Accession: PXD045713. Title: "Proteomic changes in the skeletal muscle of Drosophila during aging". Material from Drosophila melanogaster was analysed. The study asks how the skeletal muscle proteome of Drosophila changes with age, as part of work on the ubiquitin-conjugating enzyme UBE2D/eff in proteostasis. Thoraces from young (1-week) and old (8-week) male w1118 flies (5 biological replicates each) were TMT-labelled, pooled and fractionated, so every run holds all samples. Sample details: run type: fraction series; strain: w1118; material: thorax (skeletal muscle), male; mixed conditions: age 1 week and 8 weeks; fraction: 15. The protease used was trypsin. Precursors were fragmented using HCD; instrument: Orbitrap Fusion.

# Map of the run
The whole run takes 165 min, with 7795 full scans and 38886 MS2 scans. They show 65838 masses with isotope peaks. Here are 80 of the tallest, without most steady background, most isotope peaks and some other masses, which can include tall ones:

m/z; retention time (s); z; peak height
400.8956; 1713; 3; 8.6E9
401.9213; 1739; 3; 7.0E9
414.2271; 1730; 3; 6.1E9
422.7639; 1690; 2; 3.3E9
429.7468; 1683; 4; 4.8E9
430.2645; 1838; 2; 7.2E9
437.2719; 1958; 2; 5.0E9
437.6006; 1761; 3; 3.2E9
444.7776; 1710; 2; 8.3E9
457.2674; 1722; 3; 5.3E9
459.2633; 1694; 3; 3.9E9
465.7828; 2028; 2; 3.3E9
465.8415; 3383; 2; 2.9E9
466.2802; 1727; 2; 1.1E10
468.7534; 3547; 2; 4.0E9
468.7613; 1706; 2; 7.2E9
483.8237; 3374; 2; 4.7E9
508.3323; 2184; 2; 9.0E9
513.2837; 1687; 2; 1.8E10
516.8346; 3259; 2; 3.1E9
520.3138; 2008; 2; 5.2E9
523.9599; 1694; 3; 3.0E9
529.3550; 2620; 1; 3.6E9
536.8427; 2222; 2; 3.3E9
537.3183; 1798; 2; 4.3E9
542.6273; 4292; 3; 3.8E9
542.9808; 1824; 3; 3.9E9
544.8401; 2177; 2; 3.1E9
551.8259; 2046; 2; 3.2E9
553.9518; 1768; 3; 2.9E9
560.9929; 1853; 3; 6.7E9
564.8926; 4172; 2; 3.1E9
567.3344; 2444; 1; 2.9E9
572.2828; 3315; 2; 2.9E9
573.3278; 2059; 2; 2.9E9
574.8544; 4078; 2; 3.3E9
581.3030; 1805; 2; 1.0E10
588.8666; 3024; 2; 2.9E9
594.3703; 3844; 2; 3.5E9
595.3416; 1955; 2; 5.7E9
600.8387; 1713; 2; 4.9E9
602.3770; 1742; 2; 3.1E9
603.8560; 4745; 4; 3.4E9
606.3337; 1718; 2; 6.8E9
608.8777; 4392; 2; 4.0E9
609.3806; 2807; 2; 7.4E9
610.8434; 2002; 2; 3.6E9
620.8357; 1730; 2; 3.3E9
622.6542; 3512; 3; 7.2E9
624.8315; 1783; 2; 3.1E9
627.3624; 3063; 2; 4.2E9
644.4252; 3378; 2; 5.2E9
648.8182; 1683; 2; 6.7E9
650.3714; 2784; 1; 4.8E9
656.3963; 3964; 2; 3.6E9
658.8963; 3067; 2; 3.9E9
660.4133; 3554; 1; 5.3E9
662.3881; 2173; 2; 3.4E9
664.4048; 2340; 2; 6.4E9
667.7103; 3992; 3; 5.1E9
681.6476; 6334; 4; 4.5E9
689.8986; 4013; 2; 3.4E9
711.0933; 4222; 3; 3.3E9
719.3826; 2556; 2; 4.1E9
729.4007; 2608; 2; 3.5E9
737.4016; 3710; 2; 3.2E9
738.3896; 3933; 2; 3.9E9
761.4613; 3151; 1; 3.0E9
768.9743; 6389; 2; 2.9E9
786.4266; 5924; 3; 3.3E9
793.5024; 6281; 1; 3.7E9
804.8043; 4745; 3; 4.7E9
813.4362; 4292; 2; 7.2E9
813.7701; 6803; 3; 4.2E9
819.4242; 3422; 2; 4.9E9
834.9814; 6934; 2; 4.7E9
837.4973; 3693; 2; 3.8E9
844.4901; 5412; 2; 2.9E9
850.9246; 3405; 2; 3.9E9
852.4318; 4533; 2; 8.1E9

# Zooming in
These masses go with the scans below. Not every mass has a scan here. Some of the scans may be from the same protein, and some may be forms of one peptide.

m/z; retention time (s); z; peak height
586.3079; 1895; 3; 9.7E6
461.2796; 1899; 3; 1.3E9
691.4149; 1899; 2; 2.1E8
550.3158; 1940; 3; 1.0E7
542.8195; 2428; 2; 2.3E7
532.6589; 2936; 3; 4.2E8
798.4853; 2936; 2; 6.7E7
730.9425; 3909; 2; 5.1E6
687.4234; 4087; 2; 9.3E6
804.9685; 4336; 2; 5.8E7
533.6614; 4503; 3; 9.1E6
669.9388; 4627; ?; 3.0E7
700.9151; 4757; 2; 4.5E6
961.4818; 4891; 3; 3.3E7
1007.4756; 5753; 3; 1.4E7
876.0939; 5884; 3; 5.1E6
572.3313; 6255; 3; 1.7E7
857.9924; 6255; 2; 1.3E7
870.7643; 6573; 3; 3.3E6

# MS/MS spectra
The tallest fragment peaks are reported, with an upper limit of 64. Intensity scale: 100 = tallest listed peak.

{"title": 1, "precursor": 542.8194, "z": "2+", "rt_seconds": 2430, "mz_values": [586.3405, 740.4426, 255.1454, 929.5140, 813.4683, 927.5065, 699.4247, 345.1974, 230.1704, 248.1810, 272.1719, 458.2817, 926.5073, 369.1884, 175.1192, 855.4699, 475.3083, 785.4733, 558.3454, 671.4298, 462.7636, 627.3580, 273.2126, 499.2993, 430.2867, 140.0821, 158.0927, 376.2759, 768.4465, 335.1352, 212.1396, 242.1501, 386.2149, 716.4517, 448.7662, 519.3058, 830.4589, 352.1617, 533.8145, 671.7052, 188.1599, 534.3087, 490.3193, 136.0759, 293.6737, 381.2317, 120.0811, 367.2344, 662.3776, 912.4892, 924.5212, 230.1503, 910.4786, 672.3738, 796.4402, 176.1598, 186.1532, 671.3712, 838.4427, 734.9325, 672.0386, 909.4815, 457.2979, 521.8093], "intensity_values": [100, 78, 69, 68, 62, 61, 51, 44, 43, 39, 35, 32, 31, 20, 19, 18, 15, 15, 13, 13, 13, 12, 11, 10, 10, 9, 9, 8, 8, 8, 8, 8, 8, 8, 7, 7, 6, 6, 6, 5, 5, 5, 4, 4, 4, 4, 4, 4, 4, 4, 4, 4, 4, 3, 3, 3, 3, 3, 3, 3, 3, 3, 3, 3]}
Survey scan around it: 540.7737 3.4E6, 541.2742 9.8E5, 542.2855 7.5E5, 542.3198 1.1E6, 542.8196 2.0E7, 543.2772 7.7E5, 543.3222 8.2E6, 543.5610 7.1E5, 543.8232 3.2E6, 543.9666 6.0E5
Labelled peaks: y(1) +R at 175.1192; y(2) +P at 272.1719; y(3) +N at 386.2149; y(4) +L at 499.2993; y(5) +Q at 627.3580; y(6) +L at 740.4426; b(1) +[+229.1629]-D at 345.1974; b(2) +L at 458.2817; b(3) +Q at 586.3405; b(4) +L at 699.4247; b(5) +N at 813.4683; y(1)-NH3 at 158.0927; y(2)-NH3 at 255.1454; y(3)-NH3 at 369.1884; b(5)-NH3 at 796.4402; a(2) at 430.2867; a(3) at 558.3454; a(4) at 671.4298; a(5) at 785.4733; prec-H2O²⁺ at 533.8145; prec-NH3²⁺ at 534.3087; internal LQ at 242.1501; intact tag at 230.1704
Sequence: [+229.1629]-DLQLNPR (almost certain)
From: Splicing factor 3B subunit 3 (Sf3b3, Q9W0M7)

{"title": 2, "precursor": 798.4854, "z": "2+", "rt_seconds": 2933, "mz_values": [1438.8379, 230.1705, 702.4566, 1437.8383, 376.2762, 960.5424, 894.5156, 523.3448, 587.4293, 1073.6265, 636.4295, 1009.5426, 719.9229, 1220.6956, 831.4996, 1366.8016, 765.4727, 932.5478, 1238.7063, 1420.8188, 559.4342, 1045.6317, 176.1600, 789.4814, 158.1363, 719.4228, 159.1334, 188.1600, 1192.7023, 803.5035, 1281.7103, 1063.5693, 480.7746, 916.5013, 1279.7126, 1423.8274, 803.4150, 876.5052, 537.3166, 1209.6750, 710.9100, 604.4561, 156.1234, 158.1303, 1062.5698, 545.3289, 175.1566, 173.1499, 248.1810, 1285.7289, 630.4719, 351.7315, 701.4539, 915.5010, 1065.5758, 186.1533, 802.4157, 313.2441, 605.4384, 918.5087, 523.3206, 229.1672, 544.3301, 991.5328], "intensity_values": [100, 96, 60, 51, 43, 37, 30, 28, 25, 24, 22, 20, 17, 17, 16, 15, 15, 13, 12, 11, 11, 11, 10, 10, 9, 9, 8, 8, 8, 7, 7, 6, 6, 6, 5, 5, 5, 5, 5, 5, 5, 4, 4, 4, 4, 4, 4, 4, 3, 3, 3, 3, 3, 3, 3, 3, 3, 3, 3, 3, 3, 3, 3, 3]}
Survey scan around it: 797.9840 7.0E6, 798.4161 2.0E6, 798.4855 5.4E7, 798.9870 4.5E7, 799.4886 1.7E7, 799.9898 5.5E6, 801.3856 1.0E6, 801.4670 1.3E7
Labelled peaks: y(1) +K[+229.1629] at 376.2762; y(2) +F at 523.3448; y(3) +L at 636.4295; y(4) +E at 765.4727; y(5) +E at 894.5156; y(6) +D at 1009.5426; b(1) +[+229.1629]-K[+229.1629] at 587.4293; b(2) +D at 702.4566; b(3) +E at 831.4996; b(4) +E at 960.5424; b(4)²⁺ at 480.7746; b(5) +L at 1073.6265; b(5)²⁺ at 537.3166; b(6) +F at 1220.6956; y(5)-H2O at 876.5052; y(6)-H2O at 991.5328; a(1) at 559.4342; a(3) at 803.5035; a(4) at 932.5478; a(5) at 1045.6317; a(6) at 1192.7023; prec-H2O²⁺ at 789.4814; intact tag at 230.1705
Sequence: [+229.1629]-K[+229.1629]DEELFK[+229.1629] (almost certain)
From: Barrier-to-autointegration factor (baf, Q9VLU0)

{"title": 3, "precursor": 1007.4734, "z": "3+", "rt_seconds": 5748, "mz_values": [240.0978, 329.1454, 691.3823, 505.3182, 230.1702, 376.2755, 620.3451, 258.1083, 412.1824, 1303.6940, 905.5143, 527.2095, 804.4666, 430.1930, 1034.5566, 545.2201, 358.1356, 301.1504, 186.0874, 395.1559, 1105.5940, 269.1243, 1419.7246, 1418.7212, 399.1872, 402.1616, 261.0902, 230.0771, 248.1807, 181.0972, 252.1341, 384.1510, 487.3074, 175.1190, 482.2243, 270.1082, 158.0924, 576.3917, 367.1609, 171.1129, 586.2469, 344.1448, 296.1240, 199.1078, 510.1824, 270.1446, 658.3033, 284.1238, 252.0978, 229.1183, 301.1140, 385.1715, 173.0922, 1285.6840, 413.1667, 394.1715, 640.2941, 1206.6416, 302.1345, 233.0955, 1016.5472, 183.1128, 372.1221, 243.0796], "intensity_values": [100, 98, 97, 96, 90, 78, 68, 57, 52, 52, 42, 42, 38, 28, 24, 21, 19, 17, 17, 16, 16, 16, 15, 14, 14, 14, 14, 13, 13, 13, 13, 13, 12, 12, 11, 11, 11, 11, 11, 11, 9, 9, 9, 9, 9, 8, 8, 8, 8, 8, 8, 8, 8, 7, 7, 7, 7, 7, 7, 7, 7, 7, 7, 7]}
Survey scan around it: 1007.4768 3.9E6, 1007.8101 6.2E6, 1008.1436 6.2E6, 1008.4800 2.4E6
Labelled peaks: y(1) +K[+229.1629] at 376.2755; y(2) +E at 505.3182; y(3) +D at 620.3451; y(4) +A at 691.3823; y(5) +L at 804.4666; y(6) +T at 905.5143; y(7) +E at 1034.5566; y(8) +A at 1105.5940; y(9) +T at 1206.6416; y(10) +P at 1303.6940; y(11) +D at 1418.7212; b(2) +[+42.0106]-TN at 258.1083; b(3) +A at 329.1454; b(4) +T at 430.1930; b(5) +D at 545.2201; b(6) +I at 658.3033; y(2)-H2O at 487.3074; y(7)-H2O at 1016.5472; y(10)-H2O at 1285.6840; b(2)-H2O at 240.0978; b(4)-H2O at 412.1824; b(4)-NH3 at 413.1667; b(5)-H2O at 527.2095; b(6)-H2O at 640.2941; a(3) at 301.1504; internal NA-CO at 158.0924; internal IG at 171.1129; internal AT at 173.0922; internal PT-H2O at 181.0972; internal NA at 186.0874; internal PT at 199.1078; internal DI at 229.1183; internal ND at 230.0771; internal EM-CO at 233.0955; internal EM-H2O at 243.0796; internal PTA-H2O at 252.1341; internal EM at 261.0902; internal PTA at 270.1446; internal TAE-H2O at 284.1238; internal AND at 301.1140; internal TAE at 302.1345; internal DVE at 344.1448; internal GAND at 358.1356; internal DPTA at 385.1715; internal PTAE at 399.1872; internal NATD at 402.1616; intact tag at 230.1702; y(11)+i at 1419.7246
Sequence: [+42.0106]-TNATDIGANDVEMEVDPTAETLADEK[+229.1629] (almost certain)
From: Probable 26S proteasome non-ATPase regulatory subunit 3 (Rpn3, P25161)

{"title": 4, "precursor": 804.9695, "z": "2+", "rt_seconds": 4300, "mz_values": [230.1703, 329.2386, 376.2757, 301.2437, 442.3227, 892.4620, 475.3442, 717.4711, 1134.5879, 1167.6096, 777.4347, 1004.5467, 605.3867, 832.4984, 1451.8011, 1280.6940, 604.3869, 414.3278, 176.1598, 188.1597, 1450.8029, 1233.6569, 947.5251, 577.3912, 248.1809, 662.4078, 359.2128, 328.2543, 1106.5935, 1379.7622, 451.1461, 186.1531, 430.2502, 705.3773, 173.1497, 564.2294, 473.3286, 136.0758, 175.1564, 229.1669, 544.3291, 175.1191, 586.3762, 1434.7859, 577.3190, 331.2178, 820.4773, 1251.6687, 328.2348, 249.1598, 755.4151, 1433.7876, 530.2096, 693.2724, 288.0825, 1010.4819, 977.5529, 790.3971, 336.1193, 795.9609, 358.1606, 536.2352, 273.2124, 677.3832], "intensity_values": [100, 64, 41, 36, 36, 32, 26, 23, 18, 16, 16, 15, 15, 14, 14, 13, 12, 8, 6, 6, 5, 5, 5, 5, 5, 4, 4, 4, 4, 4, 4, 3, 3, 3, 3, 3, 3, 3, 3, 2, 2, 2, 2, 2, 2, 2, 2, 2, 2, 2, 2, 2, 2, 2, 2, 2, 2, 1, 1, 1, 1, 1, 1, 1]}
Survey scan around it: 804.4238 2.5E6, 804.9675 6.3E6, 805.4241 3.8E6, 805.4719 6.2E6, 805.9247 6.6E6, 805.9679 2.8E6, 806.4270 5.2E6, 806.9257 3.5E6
Labelled peaks: y(1) +K[+229.1629] at 376.2757; y(2) +V at 475.3442; y(3) +E at 604.3869; y(4) +L at 717.4711; y(5) +D at 832.4984; y(6) +D at 947.5251; y(7) +G at 1004.5467; y(8) +Y at 1167.6096; y(9) +I at 1280.6940; b(1) +[+229.1629]-V at 329.2386; b(2) +I at 442.3227; b(3) +Y at 605.3867; b(4) +G at 662.4078; b(5) +D at 777.4347; b(6) +D at 892.4620; b(8) +LE at 1134.5879; b(9) +V at 1233.6569; y(3)-H2O at 586.3762; a(1) at 301.2437; a(2) at 414.3278; a(3) at 577.3912; a(8) at 1106.5935; prec-H2O²⁺ at 795.9609; internal GDD at 288.0825; internal YGD at 336.1193; internal DLE at 358.1606; internal YGDD at 451.1461; immonium Y at 136.0758; intact tag at 230.1703
Sequence: [+229.1629]-VIYGDDLEVK[+229.1629] (almost certain)
From: GH14779p (Dmel\CG7054, Q9VD02)

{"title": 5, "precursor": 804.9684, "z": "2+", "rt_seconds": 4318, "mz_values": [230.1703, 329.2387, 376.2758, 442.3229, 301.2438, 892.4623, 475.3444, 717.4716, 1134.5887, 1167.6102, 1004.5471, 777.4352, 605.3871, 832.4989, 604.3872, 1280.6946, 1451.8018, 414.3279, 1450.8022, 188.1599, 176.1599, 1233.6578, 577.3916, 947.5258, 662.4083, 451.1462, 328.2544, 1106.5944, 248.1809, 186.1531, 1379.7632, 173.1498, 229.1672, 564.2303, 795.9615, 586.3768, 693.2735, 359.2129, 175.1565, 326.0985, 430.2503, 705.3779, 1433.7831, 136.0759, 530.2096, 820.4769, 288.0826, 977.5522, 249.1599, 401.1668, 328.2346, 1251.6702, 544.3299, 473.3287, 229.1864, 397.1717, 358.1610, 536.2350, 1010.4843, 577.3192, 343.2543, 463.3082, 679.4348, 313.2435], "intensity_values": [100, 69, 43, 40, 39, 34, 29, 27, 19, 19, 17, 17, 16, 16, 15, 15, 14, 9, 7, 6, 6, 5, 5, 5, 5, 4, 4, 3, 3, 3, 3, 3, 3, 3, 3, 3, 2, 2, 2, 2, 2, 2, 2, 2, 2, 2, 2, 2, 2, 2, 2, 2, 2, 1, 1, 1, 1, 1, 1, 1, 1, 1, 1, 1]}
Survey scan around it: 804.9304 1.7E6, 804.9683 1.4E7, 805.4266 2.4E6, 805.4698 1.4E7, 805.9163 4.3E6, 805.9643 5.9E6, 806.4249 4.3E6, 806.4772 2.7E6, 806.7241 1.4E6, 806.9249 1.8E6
Same precursor as scan 4 and at about the same time. Shared peaks include scan 4's y(2), y(3), y(4), y(5), y(6), y(7), y(8) and y(9).
Labelled peaks: y(1) +K[+229.1629] at 376.2758; y(2) +V at 475.3444; y(3) +E at 604.3872; y(4) +L at 717.4716; y(5) +D at 832.4989; y(6) +D at 947.5258; y(7) +G at 1004.5471; y(8) +Y at 1167.6102; y(9) +I at 1280.6946; b(1) +[+229.1629]-V at 329.2387; b(2) +I at 442.3229; b(3) +Y at 605.3871; b(4) +G at 662.4083; b(5) +D at 777.4352; b(6) +D at 892.4623; b(8) +LE at 1134.5887; b(9) +V at 1233.6578; y(3)-H2O at 586.3768; a(1) at 301.2438; a(2) at 414.3279; a(3) at 577.3916; a(8) at 1106.5944; prec-H2O²⁺ at 795.9615; internal GDD at 288.0826; internal DLE at 358.1610; internal GDDL at 401.1668; internal YGDD at 451.1462; immonium Y at 136.0759; intact tag at 230.1703
Sequence: [+229.1629]-VIYGDDLEVK[+229.1629] (almost certain)
From: GH14779p (Dmel\CG7054, Q9VD02)

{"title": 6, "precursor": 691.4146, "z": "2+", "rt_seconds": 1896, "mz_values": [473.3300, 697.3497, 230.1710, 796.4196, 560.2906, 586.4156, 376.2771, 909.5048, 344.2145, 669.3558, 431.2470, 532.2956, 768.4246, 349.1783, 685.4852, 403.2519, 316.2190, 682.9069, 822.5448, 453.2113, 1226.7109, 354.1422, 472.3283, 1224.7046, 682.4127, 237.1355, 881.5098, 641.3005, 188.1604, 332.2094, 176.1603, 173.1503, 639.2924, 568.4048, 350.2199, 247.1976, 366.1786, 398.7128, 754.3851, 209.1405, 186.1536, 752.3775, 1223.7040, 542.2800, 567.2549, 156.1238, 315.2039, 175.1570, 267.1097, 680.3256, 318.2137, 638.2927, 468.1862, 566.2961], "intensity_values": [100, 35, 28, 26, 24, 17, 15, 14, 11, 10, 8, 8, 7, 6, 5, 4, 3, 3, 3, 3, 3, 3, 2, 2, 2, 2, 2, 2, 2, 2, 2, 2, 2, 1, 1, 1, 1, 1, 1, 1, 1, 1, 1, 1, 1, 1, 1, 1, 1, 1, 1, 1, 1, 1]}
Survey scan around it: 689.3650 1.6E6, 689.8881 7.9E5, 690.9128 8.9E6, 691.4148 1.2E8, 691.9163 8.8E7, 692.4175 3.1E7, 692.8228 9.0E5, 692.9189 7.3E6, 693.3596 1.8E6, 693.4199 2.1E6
Labelled peaks: y(1) +K[+229.1629] at 376.2771; y(2) +P at 473.3300; y(3) +I at 586.4156; y(4) +V at 685.4852; y(5) +H at 822.5448; b(1) +[+229.1629]-N at 344.2145; b(2) +S at 431.2470; b(3) +E at 560.2906; b(4) +H at 697.3497; b(4)²⁺ at 349.1783; b(5) +V at 796.4196; b(5)²⁺ at 398.7128; b(6) +I at 909.5048; y(3)-H2O at 568.4048; b(3)-H2O at 542.2800; b(4)-NH3 at 680.3256; a(1) at 316.2190; a(2) at 403.2519; a(3) at 532.2956; a(4) at 669.3558; a(5) at 768.4246; a(6) at 881.5098; prec-H2O²⁺ at 682.4127; prec-NH3²⁺ at 682.9069; internal HV-CO at 209.1405; internal HV at 237.1355; internal EH at 267.1097; internal HVI at 350.2199; internal SEH at 354.1422; internal EHV at 366.1786; internal SEHV at 453.2113; intact tag at 230.1710
Sequence: [+229.1629]-NSEHVIPK[+229.1629] (almost certain)
From: Inorganic pyrophosphatase (Nurf-38, O77460)

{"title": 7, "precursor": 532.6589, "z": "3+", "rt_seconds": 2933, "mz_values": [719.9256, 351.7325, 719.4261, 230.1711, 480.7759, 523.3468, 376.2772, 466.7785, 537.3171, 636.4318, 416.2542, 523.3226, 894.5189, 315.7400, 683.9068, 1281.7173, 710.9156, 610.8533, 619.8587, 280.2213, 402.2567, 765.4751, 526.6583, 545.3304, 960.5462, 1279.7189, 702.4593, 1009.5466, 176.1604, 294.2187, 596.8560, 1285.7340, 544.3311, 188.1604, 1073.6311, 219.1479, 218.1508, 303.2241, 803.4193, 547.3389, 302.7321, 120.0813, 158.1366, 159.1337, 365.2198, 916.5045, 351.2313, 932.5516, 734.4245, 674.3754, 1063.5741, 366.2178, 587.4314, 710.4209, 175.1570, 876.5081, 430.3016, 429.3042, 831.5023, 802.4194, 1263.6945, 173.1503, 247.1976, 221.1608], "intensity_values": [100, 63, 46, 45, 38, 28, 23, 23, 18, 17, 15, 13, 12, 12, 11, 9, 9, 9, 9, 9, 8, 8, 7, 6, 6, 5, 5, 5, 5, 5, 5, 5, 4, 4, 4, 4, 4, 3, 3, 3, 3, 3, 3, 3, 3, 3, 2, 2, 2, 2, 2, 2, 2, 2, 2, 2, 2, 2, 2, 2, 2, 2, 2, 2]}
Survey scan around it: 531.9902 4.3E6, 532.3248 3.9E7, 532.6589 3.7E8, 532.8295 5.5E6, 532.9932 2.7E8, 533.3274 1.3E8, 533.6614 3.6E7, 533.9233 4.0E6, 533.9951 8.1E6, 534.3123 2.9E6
Same neutral mass as scan 2, in a different charge state and at about the same time. Recurring here: scan 2's b(5), b(5)²⁺, y(1), y(2), y(3), y(4), y(5) and y(6).
Labelled peaks: y(1) +K[+229.1629] at 376.2772; y(2) +F at 523.3468; y(3) +L at 636.4318; y(4) +E at 765.4751; y(5) +E at 894.5189; y(6) +D at 1009.5466; b(1) +[+229.1629]-K[+229.1629] at 587.4314; b(1)²⁺ at 294.2187; b(2) +D at 702.4593; b(2)²⁺ at 351.7325; b(3) +E at 831.5023; b(3)²⁺ at 416.2542; b(4) +E at 960.5462; b(4)²⁺ at 480.7759; b(5) +L at 1073.6311; b(5)²⁺ at 537.3171; b(6)²⁺ +F at 610.8533; y(5)-H2O at 876.5081; a(4) at 932.5516; prec-H2O³⁺ at 526.6583; immonium F at 120.0813; intact tag at 230.1711
Sequence: [+229.1629]-K[+229.1629]DEELFK[+229.1629] (almost certain)
From: Barrier-to-autointegration factor (baf, Q9VLU0)

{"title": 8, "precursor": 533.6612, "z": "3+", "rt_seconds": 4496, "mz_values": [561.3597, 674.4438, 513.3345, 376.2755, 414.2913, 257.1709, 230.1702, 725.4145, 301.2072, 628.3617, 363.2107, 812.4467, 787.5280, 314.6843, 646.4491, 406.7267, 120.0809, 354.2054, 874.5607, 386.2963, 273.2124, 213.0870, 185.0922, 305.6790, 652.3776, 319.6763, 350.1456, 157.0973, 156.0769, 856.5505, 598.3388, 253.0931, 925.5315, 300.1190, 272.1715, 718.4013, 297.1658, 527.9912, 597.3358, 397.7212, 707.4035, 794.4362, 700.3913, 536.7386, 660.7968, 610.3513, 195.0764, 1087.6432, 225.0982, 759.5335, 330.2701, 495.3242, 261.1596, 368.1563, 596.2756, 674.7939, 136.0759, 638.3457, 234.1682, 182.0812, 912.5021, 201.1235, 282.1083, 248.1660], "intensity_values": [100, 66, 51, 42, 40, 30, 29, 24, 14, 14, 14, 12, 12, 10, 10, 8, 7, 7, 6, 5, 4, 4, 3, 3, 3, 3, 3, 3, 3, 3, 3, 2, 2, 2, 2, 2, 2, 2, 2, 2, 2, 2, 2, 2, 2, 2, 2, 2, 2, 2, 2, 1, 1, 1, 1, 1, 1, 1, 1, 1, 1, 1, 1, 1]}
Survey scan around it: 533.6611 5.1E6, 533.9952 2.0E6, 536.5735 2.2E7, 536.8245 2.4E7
Labelled peaks: y(1) +K[+229.1629] at 376.2755; y(2) +H at 513.3345; y(2)²⁺ at 257.1709; y(3) +D at 628.3617; y(3)²⁺ at 314.6843; y(4) +P at 725.4145; y(4)²⁺ at 363.2107; y(5) +S at 812.4467; y(5)²⁺ at 406.7267; y(6) +I at 925.5315; b(1) +[+229.1629]-A at 301.2072; b(2) +L at 414.2913; b(3) +F at 561.3597; b(4) +I at 674.4438; b(5) +I at 787.5280; b(6) +S at 874.5607; y(2)-H2O at 495.3242; y(3)-H2O at 610.3513; y(3)-H2O²⁺ at 305.6790; y(4)-H2O at 707.4035; y(4)-H2O²⁺ at 354.2054; y(5)-H2O at 794.4362; y(5)-H2O²⁺ at 397.7212; b(6)-H2O at 856.5505; a(1) at 273.2124; a(2) at 386.2963; a(4) at 646.4491; a(5) at 759.5335; internal SP-CO at 157.0973; internal SP at 185.0922; internal IS at 201.1235; internal PD at 213.0870; internal DH-CO at 225.0982; internal DH at 253.0931; internal LF at 261.1596; internal SPD-H2O at 282.1083; internal SPD at 300.1190; internal PDH at 350.1456; immonium F at 120.0809; intact tag at 230.1702
Sequence: [+229.1629]-ALFIISPDHK[+229.1629] (almost certain)
From: 1-Cys peroxiredoxin (Prx6c, Q9GPQ0)

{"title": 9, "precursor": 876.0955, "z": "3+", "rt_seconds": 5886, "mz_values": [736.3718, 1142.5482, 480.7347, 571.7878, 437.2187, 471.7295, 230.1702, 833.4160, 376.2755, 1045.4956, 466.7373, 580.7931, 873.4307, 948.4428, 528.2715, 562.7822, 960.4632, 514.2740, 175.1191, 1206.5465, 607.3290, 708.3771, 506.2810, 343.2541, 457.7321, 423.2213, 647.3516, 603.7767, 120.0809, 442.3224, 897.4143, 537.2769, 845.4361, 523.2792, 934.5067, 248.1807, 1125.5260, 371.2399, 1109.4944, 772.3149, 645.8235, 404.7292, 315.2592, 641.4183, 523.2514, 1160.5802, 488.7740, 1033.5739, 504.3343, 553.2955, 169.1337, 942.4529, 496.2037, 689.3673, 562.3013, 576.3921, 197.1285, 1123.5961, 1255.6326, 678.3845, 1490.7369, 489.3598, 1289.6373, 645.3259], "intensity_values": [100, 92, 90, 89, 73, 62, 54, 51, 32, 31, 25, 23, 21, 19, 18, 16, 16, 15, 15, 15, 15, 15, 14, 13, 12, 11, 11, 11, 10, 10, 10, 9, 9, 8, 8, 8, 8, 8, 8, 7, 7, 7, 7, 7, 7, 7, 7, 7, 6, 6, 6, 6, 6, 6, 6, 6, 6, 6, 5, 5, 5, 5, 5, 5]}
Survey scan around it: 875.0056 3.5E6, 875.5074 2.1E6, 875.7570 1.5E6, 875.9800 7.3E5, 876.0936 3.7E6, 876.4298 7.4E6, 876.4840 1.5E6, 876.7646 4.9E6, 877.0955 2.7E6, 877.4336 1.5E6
Labelled peaks: y(1) +R at 175.1191; y(7) at 897.4143; y(9) +PD at 1109.4944; y(10) +P at 1206.5465; y(10)²⁺ at 603.7767; y(19)²⁺ at 1125.5260; b(2) +[+229.1629]-FE at 506.2810; b(3) +T at 607.3290; b(4) +E at 736.3718; b(5) +H at 873.4307; b(5)²⁺ at 437.2187; b(6) +S at 960.4632; b(6)²⁺ at 480.7347; b(7)²⁺ +I at 537.2769; b(8) +S at 1160.5802; b(8)²⁺ at 580.7931; y(3)-CH4SO at 371.2399; y(5)-CH4SO at 647.3516; y(7)-CH4SO at 833.4160; y(8)-CH4SO at 948.4428; y(9)-CH4SO at 1045.4956; y(10)-CH4SO at 1142.5482; y(11)-CH4SO at 1255.6326; b(6)-H2O at 942.4529; b(6)-H2O²⁺ at 471.7295; b(7)-H2O²⁺ at 528.2715; b(8)-H2O²⁺ at 571.7878; b(9)-H2O at 1289.6373; b(9)-H2O²⁺ at 645.3259; a(4) at 708.3771; a(5) at 845.4361; internal IPPD at 423.2213; internal PPDGE at 496.2037; immonium F at 120.0809; intact tag at 230.1702; b(9)-H2O²⁺+i at 645.8235
Sequence: [+229.1629]-FETEHSISFIPPDGEFELM[+15.9949]R (almost certain)
From: Adaptor protein complex 2, mu subunit, isoform A (AP-2mu, O62530)

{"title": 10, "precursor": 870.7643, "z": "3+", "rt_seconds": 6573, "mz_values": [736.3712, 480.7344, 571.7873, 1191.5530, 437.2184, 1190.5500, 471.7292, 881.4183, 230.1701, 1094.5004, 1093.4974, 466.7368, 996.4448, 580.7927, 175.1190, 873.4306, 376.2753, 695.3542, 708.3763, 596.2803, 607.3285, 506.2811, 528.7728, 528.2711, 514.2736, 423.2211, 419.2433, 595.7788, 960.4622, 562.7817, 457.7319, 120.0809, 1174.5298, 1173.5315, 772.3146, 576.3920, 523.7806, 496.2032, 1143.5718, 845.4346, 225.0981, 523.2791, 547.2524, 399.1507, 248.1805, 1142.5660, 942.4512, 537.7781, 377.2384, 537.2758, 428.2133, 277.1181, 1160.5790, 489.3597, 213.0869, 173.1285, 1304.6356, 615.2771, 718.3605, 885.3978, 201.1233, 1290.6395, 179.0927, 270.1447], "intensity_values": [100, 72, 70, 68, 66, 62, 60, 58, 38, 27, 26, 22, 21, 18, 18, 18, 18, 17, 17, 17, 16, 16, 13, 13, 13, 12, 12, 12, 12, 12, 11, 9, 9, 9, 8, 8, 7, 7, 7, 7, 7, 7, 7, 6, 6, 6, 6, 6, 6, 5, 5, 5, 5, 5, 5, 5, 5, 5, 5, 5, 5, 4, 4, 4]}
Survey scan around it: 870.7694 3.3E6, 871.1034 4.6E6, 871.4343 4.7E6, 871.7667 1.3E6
Compared with scan 9, this peptide measures about 15.99 Da lighter. Recurring here: scan 9's b(5), b(5)²⁺, b(6), b(6)²⁺, b(7)²⁺, b(8), b(8)²⁺ and y(1). Shifted by that mass, divided by the ion's charge: scan 9's y(7) to 881.4183, y(9) to 1093.4974, y(10) to 1190.5500, y(10)²⁺ to 595.7788.
Labelled peaks: y(1) +R at 175.1190; y(3) +LM at 419.2433; y(5) +FE at 695.3542; y(7) +GE at 881.4183; y(8) +D at 996.4448; y(9) +P at 1093.4974; y(9)²⁺ at 547.2524; y(10) +P at 1190.5500; y(10)²⁺ at 595.7788; b(1) +[+229.1629]-F at 377.2384; b(2) +E at 506.2811; b(3) +T at 607.3285; b(4) +E at 736.3712; b(5) +H at 873.4306; b(5)²⁺ at 437.2184; b(6) +S at 960.4622; b(6)²⁺ at 480.7344; b(7)²⁺ +I at 537.2758; b(8) +S at 1160.5790; b(8)²⁺ at 580.7927; y(10)-NH3 at 1173.5315; b(4)-H2O at 718.3605; b(5)-H2O²⁺ at 428.2133; b(6)-H2O at 942.4512; b(6)-H2O²⁺ at 471.7292; b(7)-H2O²⁺ at 528.2711; b(8)-H2O at 1142.5660; b(8)-H2O²⁺ at 571.7873; a(4) at 708.3763; a(5) at 845.4346; internal SI-CO at 173.1285; internal SI at 201.1233; internal PD at 213.0869; internal HS at 225.0981; internal EF at 277.1181; internal PDGE at 399.1507; internal IPPD at 423.2211; internal PPDGE at 496.2032; immonium F at 120.0809; intact tag at 230.1701; b(7)-H2O²⁺+i at 528.7728; b(7)²⁺+i at 537.7781; y(10)²⁺+i at 596.2803; y(9)+i at 1094.5004; b(8)-H2O+i at 1143.5718; y(10)-NH3+i at 1174.5298; y(10)+i at 1191.5530
Sequence: [+229.1629]-FETEHSISFIPPDGEFELMR (almost certain)
From: Adaptor protein complex 2, mu subunit, isoform A (AP-2mu, O62530)

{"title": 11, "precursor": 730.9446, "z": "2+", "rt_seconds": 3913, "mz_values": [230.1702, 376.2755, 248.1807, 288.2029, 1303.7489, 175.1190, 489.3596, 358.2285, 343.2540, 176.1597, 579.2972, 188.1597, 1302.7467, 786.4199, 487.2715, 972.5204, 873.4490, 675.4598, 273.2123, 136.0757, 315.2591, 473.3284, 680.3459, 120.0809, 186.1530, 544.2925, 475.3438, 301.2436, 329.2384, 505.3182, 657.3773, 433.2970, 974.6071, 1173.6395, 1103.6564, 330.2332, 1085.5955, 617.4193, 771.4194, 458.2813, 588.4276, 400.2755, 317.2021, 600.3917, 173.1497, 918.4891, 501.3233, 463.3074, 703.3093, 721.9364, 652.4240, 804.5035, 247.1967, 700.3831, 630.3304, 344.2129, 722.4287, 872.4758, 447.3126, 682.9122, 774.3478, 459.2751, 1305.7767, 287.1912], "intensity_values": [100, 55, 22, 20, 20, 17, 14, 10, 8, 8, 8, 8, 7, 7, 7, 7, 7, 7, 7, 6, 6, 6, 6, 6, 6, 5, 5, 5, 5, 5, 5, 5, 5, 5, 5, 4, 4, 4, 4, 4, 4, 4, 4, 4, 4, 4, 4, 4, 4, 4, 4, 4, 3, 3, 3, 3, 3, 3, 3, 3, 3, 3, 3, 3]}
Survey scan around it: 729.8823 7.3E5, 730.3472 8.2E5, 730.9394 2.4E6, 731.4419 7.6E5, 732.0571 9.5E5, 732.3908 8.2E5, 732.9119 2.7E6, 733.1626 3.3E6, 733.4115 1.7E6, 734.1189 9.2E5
Labelled peaks: y(1) +K[+229.1629] at 376.2755; y(2) +L at 489.3596; y(3) +V at 588.4276; y(4) +S at 675.4598; y(5) +E at 804.5035; b(2) +[+229.1629]-TQ at 459.2751; b(4) +TP at 657.3773; b(5) +E at 786.4199; b(6) +S at 873.4490; b(7) +V at 972.5204; b(8) +L at 1085.5955; prec-H2O²⁺ at 721.9364; prec-NH3²⁺ at 722.4287; intact tag at 230.1702
Sequence: [+229.1629]-TQTPESVLK[+229.1629] (about even)
From: Centrosome-associated protein Alms1a (Alms1a, Q5BI31), if the peptide is right

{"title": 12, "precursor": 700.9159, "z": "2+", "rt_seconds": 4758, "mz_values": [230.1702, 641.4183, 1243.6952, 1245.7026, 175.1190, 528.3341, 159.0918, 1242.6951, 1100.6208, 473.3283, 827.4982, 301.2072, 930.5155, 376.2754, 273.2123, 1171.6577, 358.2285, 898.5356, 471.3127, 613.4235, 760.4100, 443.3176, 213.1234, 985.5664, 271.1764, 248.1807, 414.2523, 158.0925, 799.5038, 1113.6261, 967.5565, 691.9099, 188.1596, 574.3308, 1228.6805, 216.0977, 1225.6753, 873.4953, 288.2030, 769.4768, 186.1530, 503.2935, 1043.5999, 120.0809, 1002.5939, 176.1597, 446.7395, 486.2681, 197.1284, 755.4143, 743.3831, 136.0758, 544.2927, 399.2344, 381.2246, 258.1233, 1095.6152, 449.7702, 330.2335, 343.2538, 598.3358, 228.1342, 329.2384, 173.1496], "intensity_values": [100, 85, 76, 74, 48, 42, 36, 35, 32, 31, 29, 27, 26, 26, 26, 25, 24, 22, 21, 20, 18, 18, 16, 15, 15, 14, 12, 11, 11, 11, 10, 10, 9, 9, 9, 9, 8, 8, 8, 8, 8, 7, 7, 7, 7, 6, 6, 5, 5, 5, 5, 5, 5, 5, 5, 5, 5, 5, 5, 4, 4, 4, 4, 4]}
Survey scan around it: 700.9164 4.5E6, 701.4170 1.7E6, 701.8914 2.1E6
Labelled peaks: y(1) +R at 175.1190; y(2) +I at 288.2030; y(4) +SQ at 503.2935; y(5) +A at 574.3308; y(6) +W at 760.4100; y(7) +L at 873.4953; y(8) +G at 930.5155; y(9) +L at 1043.5999; y(10) +G at 1100.6208; b(1) +[+229.1629]-A at 301.2072; b(2) +G at 358.2285; b(3) +L at 471.3127; b(4) +G at 528.3341; b(5) +L at 641.4183; b(6) +W at 827.4982; b(7) +A at 898.5356; b(8) +S at 985.5664; b(9) +Q at 1113.6261; y(1)-NH3 at 158.0925; y(2)-NH3 at 271.1764; y(3)-NH3 at 399.2344; y(4)-NH3 at 486.2681; y(6)-NH3 at 743.3831; b(8)-H2O at 967.5565; b(9)-H2O at 1095.6152; a(1) at 273.2123; a(2) at 330.2335; a(3) at 443.3176; a(5) at 613.4235; a(6) at 799.5038; prec-H2O²⁺ at 691.9099; internal SQ at 216.0977; internal GLG at 228.1342; internal WA at 258.1233; immonium W at 159.0918; intact tag at 230.1702
Sequence: [+229.1629]-AGLGLWASQIR (almost certain)
From: Splicing factor 3B subunit 3 (Sf3b3, Q9W0M7)

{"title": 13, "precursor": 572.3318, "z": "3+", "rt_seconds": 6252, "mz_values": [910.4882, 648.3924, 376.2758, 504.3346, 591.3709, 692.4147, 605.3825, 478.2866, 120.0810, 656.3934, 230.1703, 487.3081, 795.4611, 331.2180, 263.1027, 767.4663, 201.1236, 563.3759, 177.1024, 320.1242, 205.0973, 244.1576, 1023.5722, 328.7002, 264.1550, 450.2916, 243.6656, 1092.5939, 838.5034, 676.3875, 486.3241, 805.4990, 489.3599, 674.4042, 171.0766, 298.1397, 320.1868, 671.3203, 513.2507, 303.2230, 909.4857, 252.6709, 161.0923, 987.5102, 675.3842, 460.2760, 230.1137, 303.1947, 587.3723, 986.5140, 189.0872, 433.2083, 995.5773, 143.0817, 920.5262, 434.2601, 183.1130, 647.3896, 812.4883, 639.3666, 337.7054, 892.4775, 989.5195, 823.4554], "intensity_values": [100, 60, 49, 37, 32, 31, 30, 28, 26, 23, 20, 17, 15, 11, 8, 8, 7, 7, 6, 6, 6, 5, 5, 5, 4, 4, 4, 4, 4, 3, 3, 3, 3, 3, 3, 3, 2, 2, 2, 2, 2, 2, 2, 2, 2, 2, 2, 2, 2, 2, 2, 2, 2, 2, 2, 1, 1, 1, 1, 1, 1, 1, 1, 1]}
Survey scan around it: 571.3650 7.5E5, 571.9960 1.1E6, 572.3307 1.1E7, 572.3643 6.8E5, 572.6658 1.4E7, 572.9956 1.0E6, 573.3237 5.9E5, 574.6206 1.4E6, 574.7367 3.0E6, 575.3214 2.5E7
Labelled peaks: y(1) +K[+229.1629] at 376.2758; y(2) +Q at 504.3346; y(2)²⁺ at 252.6709; y(3) +T at 605.3825; y(3)²⁺ at 303.1947; y(4) +S at 692.4147; y(5) +L at 805.4990; y(6) +D at 920.5262; b(1) +[+229.1629]-T at 331.2180; b(2) +F at 478.2866; b(3) +L at 591.3709; b(4) +G at 648.3924; b(5) +F at 795.4611; b(6) +D at 910.4882; b(7) +L at 1023.5722; y(2)-H2O at 486.3241; y(2)-NH3 at 487.3081; y(2)-NH3²⁺ at 244.1576; y(3)-H2O at 587.3723; y(4)-H2O at 674.4042; y(4)-NH3 at 675.3842; y(4)-H2O²⁺ at 337.7054; b(2)-H2O at 460.2760; b(6)-H2O at 892.4775; b(8)-H2O at 1092.5939; a(1) at 303.2230; a(2) at 450.2916; a(3) at 563.3759; a(5) at 767.4663; a(7) at 995.5773; internal ST-CO at 161.0923; internal ST-H2O at 171.0766; internal GF-CO at 177.1024; internal LS-H2O at 183.1130; internal ST at 189.0872; internal LS at 201.1236; internal GF at 205.0973; internal TQ at 230.1137; internal FD at 263.1027; internal GFD at 320.1242; internal LGFD at 433.2083; immonium F at 120.0810; intact tag at 230.1703
Sequence: [+229.1629]-TFLGFDLSTQK[+229.1629] (almost certain)
From: Xylulose kinase (Dmel\CG3534, Q9VEQ0)

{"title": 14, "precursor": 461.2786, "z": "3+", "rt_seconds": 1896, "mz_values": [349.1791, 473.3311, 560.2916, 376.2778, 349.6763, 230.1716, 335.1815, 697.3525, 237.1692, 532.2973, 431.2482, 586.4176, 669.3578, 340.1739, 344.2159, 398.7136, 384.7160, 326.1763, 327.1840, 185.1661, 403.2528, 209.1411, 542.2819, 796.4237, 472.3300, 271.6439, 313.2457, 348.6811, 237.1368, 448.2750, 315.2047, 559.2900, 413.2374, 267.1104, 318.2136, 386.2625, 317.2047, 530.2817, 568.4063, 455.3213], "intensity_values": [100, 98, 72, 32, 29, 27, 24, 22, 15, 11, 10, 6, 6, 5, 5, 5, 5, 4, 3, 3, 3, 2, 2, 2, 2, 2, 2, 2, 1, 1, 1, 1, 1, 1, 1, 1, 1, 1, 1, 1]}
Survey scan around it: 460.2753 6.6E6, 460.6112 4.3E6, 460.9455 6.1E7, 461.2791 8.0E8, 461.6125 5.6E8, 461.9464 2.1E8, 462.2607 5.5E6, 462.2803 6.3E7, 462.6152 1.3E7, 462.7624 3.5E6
Same neutral mass as scan 6, at another charge and at about the same time. Shared peaks include scan 6's b(3), b(4), b(4)²⁺, b(5), b(5)²⁺, y(1), y(2) and y(3).
Labelled peaks: y(1) +K[+229.1629] at 376.2778; y(2) +P at 473.3311; y(2)²⁺ at 237.1692; y(3) +I at 586.4176; b(1) +[+229.1629]-N at 344.2159; b(2) +S at 431.2482; b(3) +E at 560.2916; b(4) +H at 697.3525; b(4)²⁺ at 349.1791; b(5) +V at 796.4237; b(5)²⁺ at 398.7136; y(2)-H2O at 455.3213; y(3)-H2O at 568.4063; b(2)-H2O at 413.2374; b(3)-H2O at 542.2819; b(4)-H2O²⁺ at 340.1739; a(2) at 403.2528; a(3) at 532.2973; a(4) at 669.3578; internal HV-CO at 209.1411; internal HV at 237.1368; internal EH at 267.1104; intact tag at 230.1716
Sequence: [+229.1629]-NSEHVIPK[+229.1629] (almost certain)
From: Inorganic pyrophosphatase (Nurf-38, O77460)

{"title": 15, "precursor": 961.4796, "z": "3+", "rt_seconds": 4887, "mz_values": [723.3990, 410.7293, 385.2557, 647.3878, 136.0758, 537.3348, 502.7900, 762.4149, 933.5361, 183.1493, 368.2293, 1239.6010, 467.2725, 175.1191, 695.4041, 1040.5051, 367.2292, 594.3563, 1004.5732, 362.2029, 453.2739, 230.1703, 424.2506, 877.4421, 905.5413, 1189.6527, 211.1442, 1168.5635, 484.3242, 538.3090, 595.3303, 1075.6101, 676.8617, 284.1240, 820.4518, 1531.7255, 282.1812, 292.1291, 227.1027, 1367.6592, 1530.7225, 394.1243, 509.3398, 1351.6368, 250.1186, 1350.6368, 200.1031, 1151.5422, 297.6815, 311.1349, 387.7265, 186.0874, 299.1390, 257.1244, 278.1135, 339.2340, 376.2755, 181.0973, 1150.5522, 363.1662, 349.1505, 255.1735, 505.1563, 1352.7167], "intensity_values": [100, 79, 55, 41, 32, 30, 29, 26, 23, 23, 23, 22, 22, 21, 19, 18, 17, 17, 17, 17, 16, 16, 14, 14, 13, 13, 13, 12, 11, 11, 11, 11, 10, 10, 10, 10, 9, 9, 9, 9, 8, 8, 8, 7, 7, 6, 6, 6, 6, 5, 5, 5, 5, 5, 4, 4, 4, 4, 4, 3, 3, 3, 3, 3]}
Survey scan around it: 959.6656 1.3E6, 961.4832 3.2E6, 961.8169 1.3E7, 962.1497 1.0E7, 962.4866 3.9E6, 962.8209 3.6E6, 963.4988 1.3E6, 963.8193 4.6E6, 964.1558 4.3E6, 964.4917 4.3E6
Labelled peaks: y(1) +R at 175.1191; y(3) +PI at 385.2557; y(4) +V at 484.3242; y(5) +Y at 647.3878; y(6) +D at 762.4149; y(7) +D at 877.4421; y(8) +Y at 1040.5051; y(9) +Q at 1168.5635; y(10) +A at 1239.6010; y(11) +Q at 1367.6592; y(12) +Y at 1530.7225; b(1) +[+229.1629]-H at 367.2292; b(2) +G at 424.2506; b(3) +L at 537.3348; b(4) +G at 594.3563; b(4)²⁺ at 297.6815; b(5) +E at 723.3990; b(5)²⁺ at 362.2029; b(6) +P at 820.4518; b(6)²⁺ at 410.7293; b(7) +I at 933.5361; b(7)²⁺ at 467.2725; b(8) +A at 1004.5732; b(8)²⁺ at 502.7900; b(9) +A at 1075.6101; b(9)²⁺ at 538.3090; b(10) +N at 1189.6527; b(10)²⁺ at 595.3303; b(11) +Y at 1352.7167; b(11)²⁺ at 676.8617; y(3)-NH3 at 368.2293; y(9)-H2O at 1150.5522; y(9)-NH3 at 1151.5422; y(11)-NH3 at 1350.6368; a(1) at 339.2340; a(3) at 509.3398; a(5) at 695.4041; a(7) at 905.5413; internal PI-CO at 183.1493; internal AN at 186.0874; internal QA at 200.1031; internal PI at 211.1442; internal EP at 227.1027; internal NY-CO at 250.1186; internal AAN at 257.1244; internal NY at 278.1135; internal PIA at 282.1812; internal GEP at 284.1240; internal YQ at 292.1291; internal ANY at 349.1505; internal YQA at 363.1662; internal YDD at 394.1243; immonium Y at 136.0758; intact tag at 230.1703; y(11)-NH3+i at 1351.6368; y(12)+i at 1531.7255
Sequence: [+229.1629]-HGLGEPIAANYYQAQYDDYVPIR (almost certain)
From: GH14779p (Dmel\CG7054, Q9VD02)

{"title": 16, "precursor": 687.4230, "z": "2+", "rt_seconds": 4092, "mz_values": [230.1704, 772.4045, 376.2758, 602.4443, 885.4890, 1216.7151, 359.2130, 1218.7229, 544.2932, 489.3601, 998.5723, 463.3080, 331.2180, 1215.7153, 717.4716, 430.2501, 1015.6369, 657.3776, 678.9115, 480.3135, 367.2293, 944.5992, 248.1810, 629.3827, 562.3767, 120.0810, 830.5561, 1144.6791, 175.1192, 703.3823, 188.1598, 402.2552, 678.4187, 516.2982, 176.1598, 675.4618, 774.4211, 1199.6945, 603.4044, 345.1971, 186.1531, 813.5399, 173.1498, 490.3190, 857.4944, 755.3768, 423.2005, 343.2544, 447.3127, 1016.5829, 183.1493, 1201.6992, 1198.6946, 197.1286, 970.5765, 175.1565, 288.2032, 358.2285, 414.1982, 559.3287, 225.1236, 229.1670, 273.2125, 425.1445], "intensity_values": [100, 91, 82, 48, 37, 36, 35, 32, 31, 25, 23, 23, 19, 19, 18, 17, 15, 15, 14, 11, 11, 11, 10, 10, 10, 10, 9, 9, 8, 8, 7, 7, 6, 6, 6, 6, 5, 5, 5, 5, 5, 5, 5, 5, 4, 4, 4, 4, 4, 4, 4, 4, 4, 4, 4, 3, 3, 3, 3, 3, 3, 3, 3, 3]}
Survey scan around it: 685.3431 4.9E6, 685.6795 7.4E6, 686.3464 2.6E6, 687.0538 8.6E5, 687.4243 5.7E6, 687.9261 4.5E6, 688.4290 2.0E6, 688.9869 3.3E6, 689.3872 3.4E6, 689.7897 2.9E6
Labelled peaks: y(1) +K[+229.1629] at 376.2758; y(2) +I at 489.3601; y(3) +L at 602.4443; y(4) +D at 717.4716; y(5) +L at 830.5561; y(6) +N at 944.5992; y(7) +A at 1015.6369; b(1) +[+229.1629]-E at 359.2130; b(2) +A at 430.2501; b(3) +N at 544.2932; b(4) +L at 657.3776; b(5) +D at 772.4045; b(6) +L at 885.4890; b(7) +I at 998.5723; b(5)-NH3 at 755.3768; a(1) at 331.2180; a(2) at 402.2552; a(3) at 516.2982; a(4) at 629.3827; a(6) at 857.4944; a(7) at 970.5765; prec-H2O²⁺ at 678.4187; prec-NH3²⁺ at 678.9115; internal ANLD at 414.1982; intact tag at 230.1704
Sequence: [+229.1629]-EANLDLIK[+229.1629] (almost certain)
From: Ribosome biogenesis regulatory protein (CG32409, Q8MR24)

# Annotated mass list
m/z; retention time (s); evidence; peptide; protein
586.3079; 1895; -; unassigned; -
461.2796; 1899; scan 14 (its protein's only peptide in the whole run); [+229.1629]-NSEHVIPK[+229.1629]; Nurf-38 (rests on one peptide)
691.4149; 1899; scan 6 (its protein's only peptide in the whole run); [+229.1629]-NSEHVIPK[+229.1629]; Nurf-38 (rests on one peptide)
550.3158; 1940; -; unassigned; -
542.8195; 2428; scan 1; [+229.1629]-DLQLNPR; Sf3b3
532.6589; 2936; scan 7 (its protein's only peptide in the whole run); [+229.1629]-K[+229.1629]DEELFK[+229.1629]; baf (rests on one peptide)
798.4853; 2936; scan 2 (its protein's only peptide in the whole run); [+229.1629]-K[+229.1629]DEELFK[+229.1629]; baf (rests on one peptide)
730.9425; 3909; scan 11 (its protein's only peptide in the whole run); [+229.1629]-TQTPESVLK[+229.1629] (uncertain); Alms1a, if the peptide is right (rests on one peptide)
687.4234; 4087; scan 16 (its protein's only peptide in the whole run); [+229.1629]-EANLDLIK[+229.1629]; Ribosome biogenesis regulatory protein (Q8MR24) (rests on one peptide)
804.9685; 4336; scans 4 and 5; [+229.1629]-VIYGDDLEVK[+229.1629]; GH14779p (Q9VD02)
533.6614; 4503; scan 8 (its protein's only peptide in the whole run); [+229.1629]-ALFIISPDHK[+229.1629]; Prx6c (rests on one peptide)
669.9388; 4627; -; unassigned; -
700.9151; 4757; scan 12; [+229.1629]-AGLGLWASQIR; Sf3b3
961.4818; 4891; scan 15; [+229.1629]-HGLGEPIAANYYQAQYDDYVPIR; GH14779p (Q9VD02)
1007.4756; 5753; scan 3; [+42.0106]-TNATDIGANDVEMEVDPTAETLADEK[+229.1629]; Rpn3
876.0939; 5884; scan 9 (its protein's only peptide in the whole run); [+229.1629]-FETEHSISFIPPDGEFELM[+15.9949]R; AP-2mu (rests on one peptide)
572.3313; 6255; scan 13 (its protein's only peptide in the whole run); [+229.1629]-TFLGFDLSTQK[+229.1629]; Xylulose kinase (Q9VEQ0) (rests on one peptide)
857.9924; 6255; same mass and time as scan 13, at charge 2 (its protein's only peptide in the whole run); [+229.1629]-TFLGFDLSTQK[+229.1629]; Xylulose kinase (Q9VEQ0) (rests on one peptide)
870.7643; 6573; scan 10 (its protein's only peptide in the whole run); [+229.1629]-FETEHSISFIPPDGEFELMR; AP-2mu (rests on one peptide)

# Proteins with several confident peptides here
- Scans 1 and 12: 2 peptides of Splicing factor 3B subunit 3 (Sf3b3, Q9W0M7). These scans cover residues 866-876 and 922-928 of its 1227 residues.
- Scans 4, 5 and 15: 2 peptides of GH14779p (Dmel\CG7054, Q9VD02). These scans cover residues 19-28 and 151-173 of its 179 residues.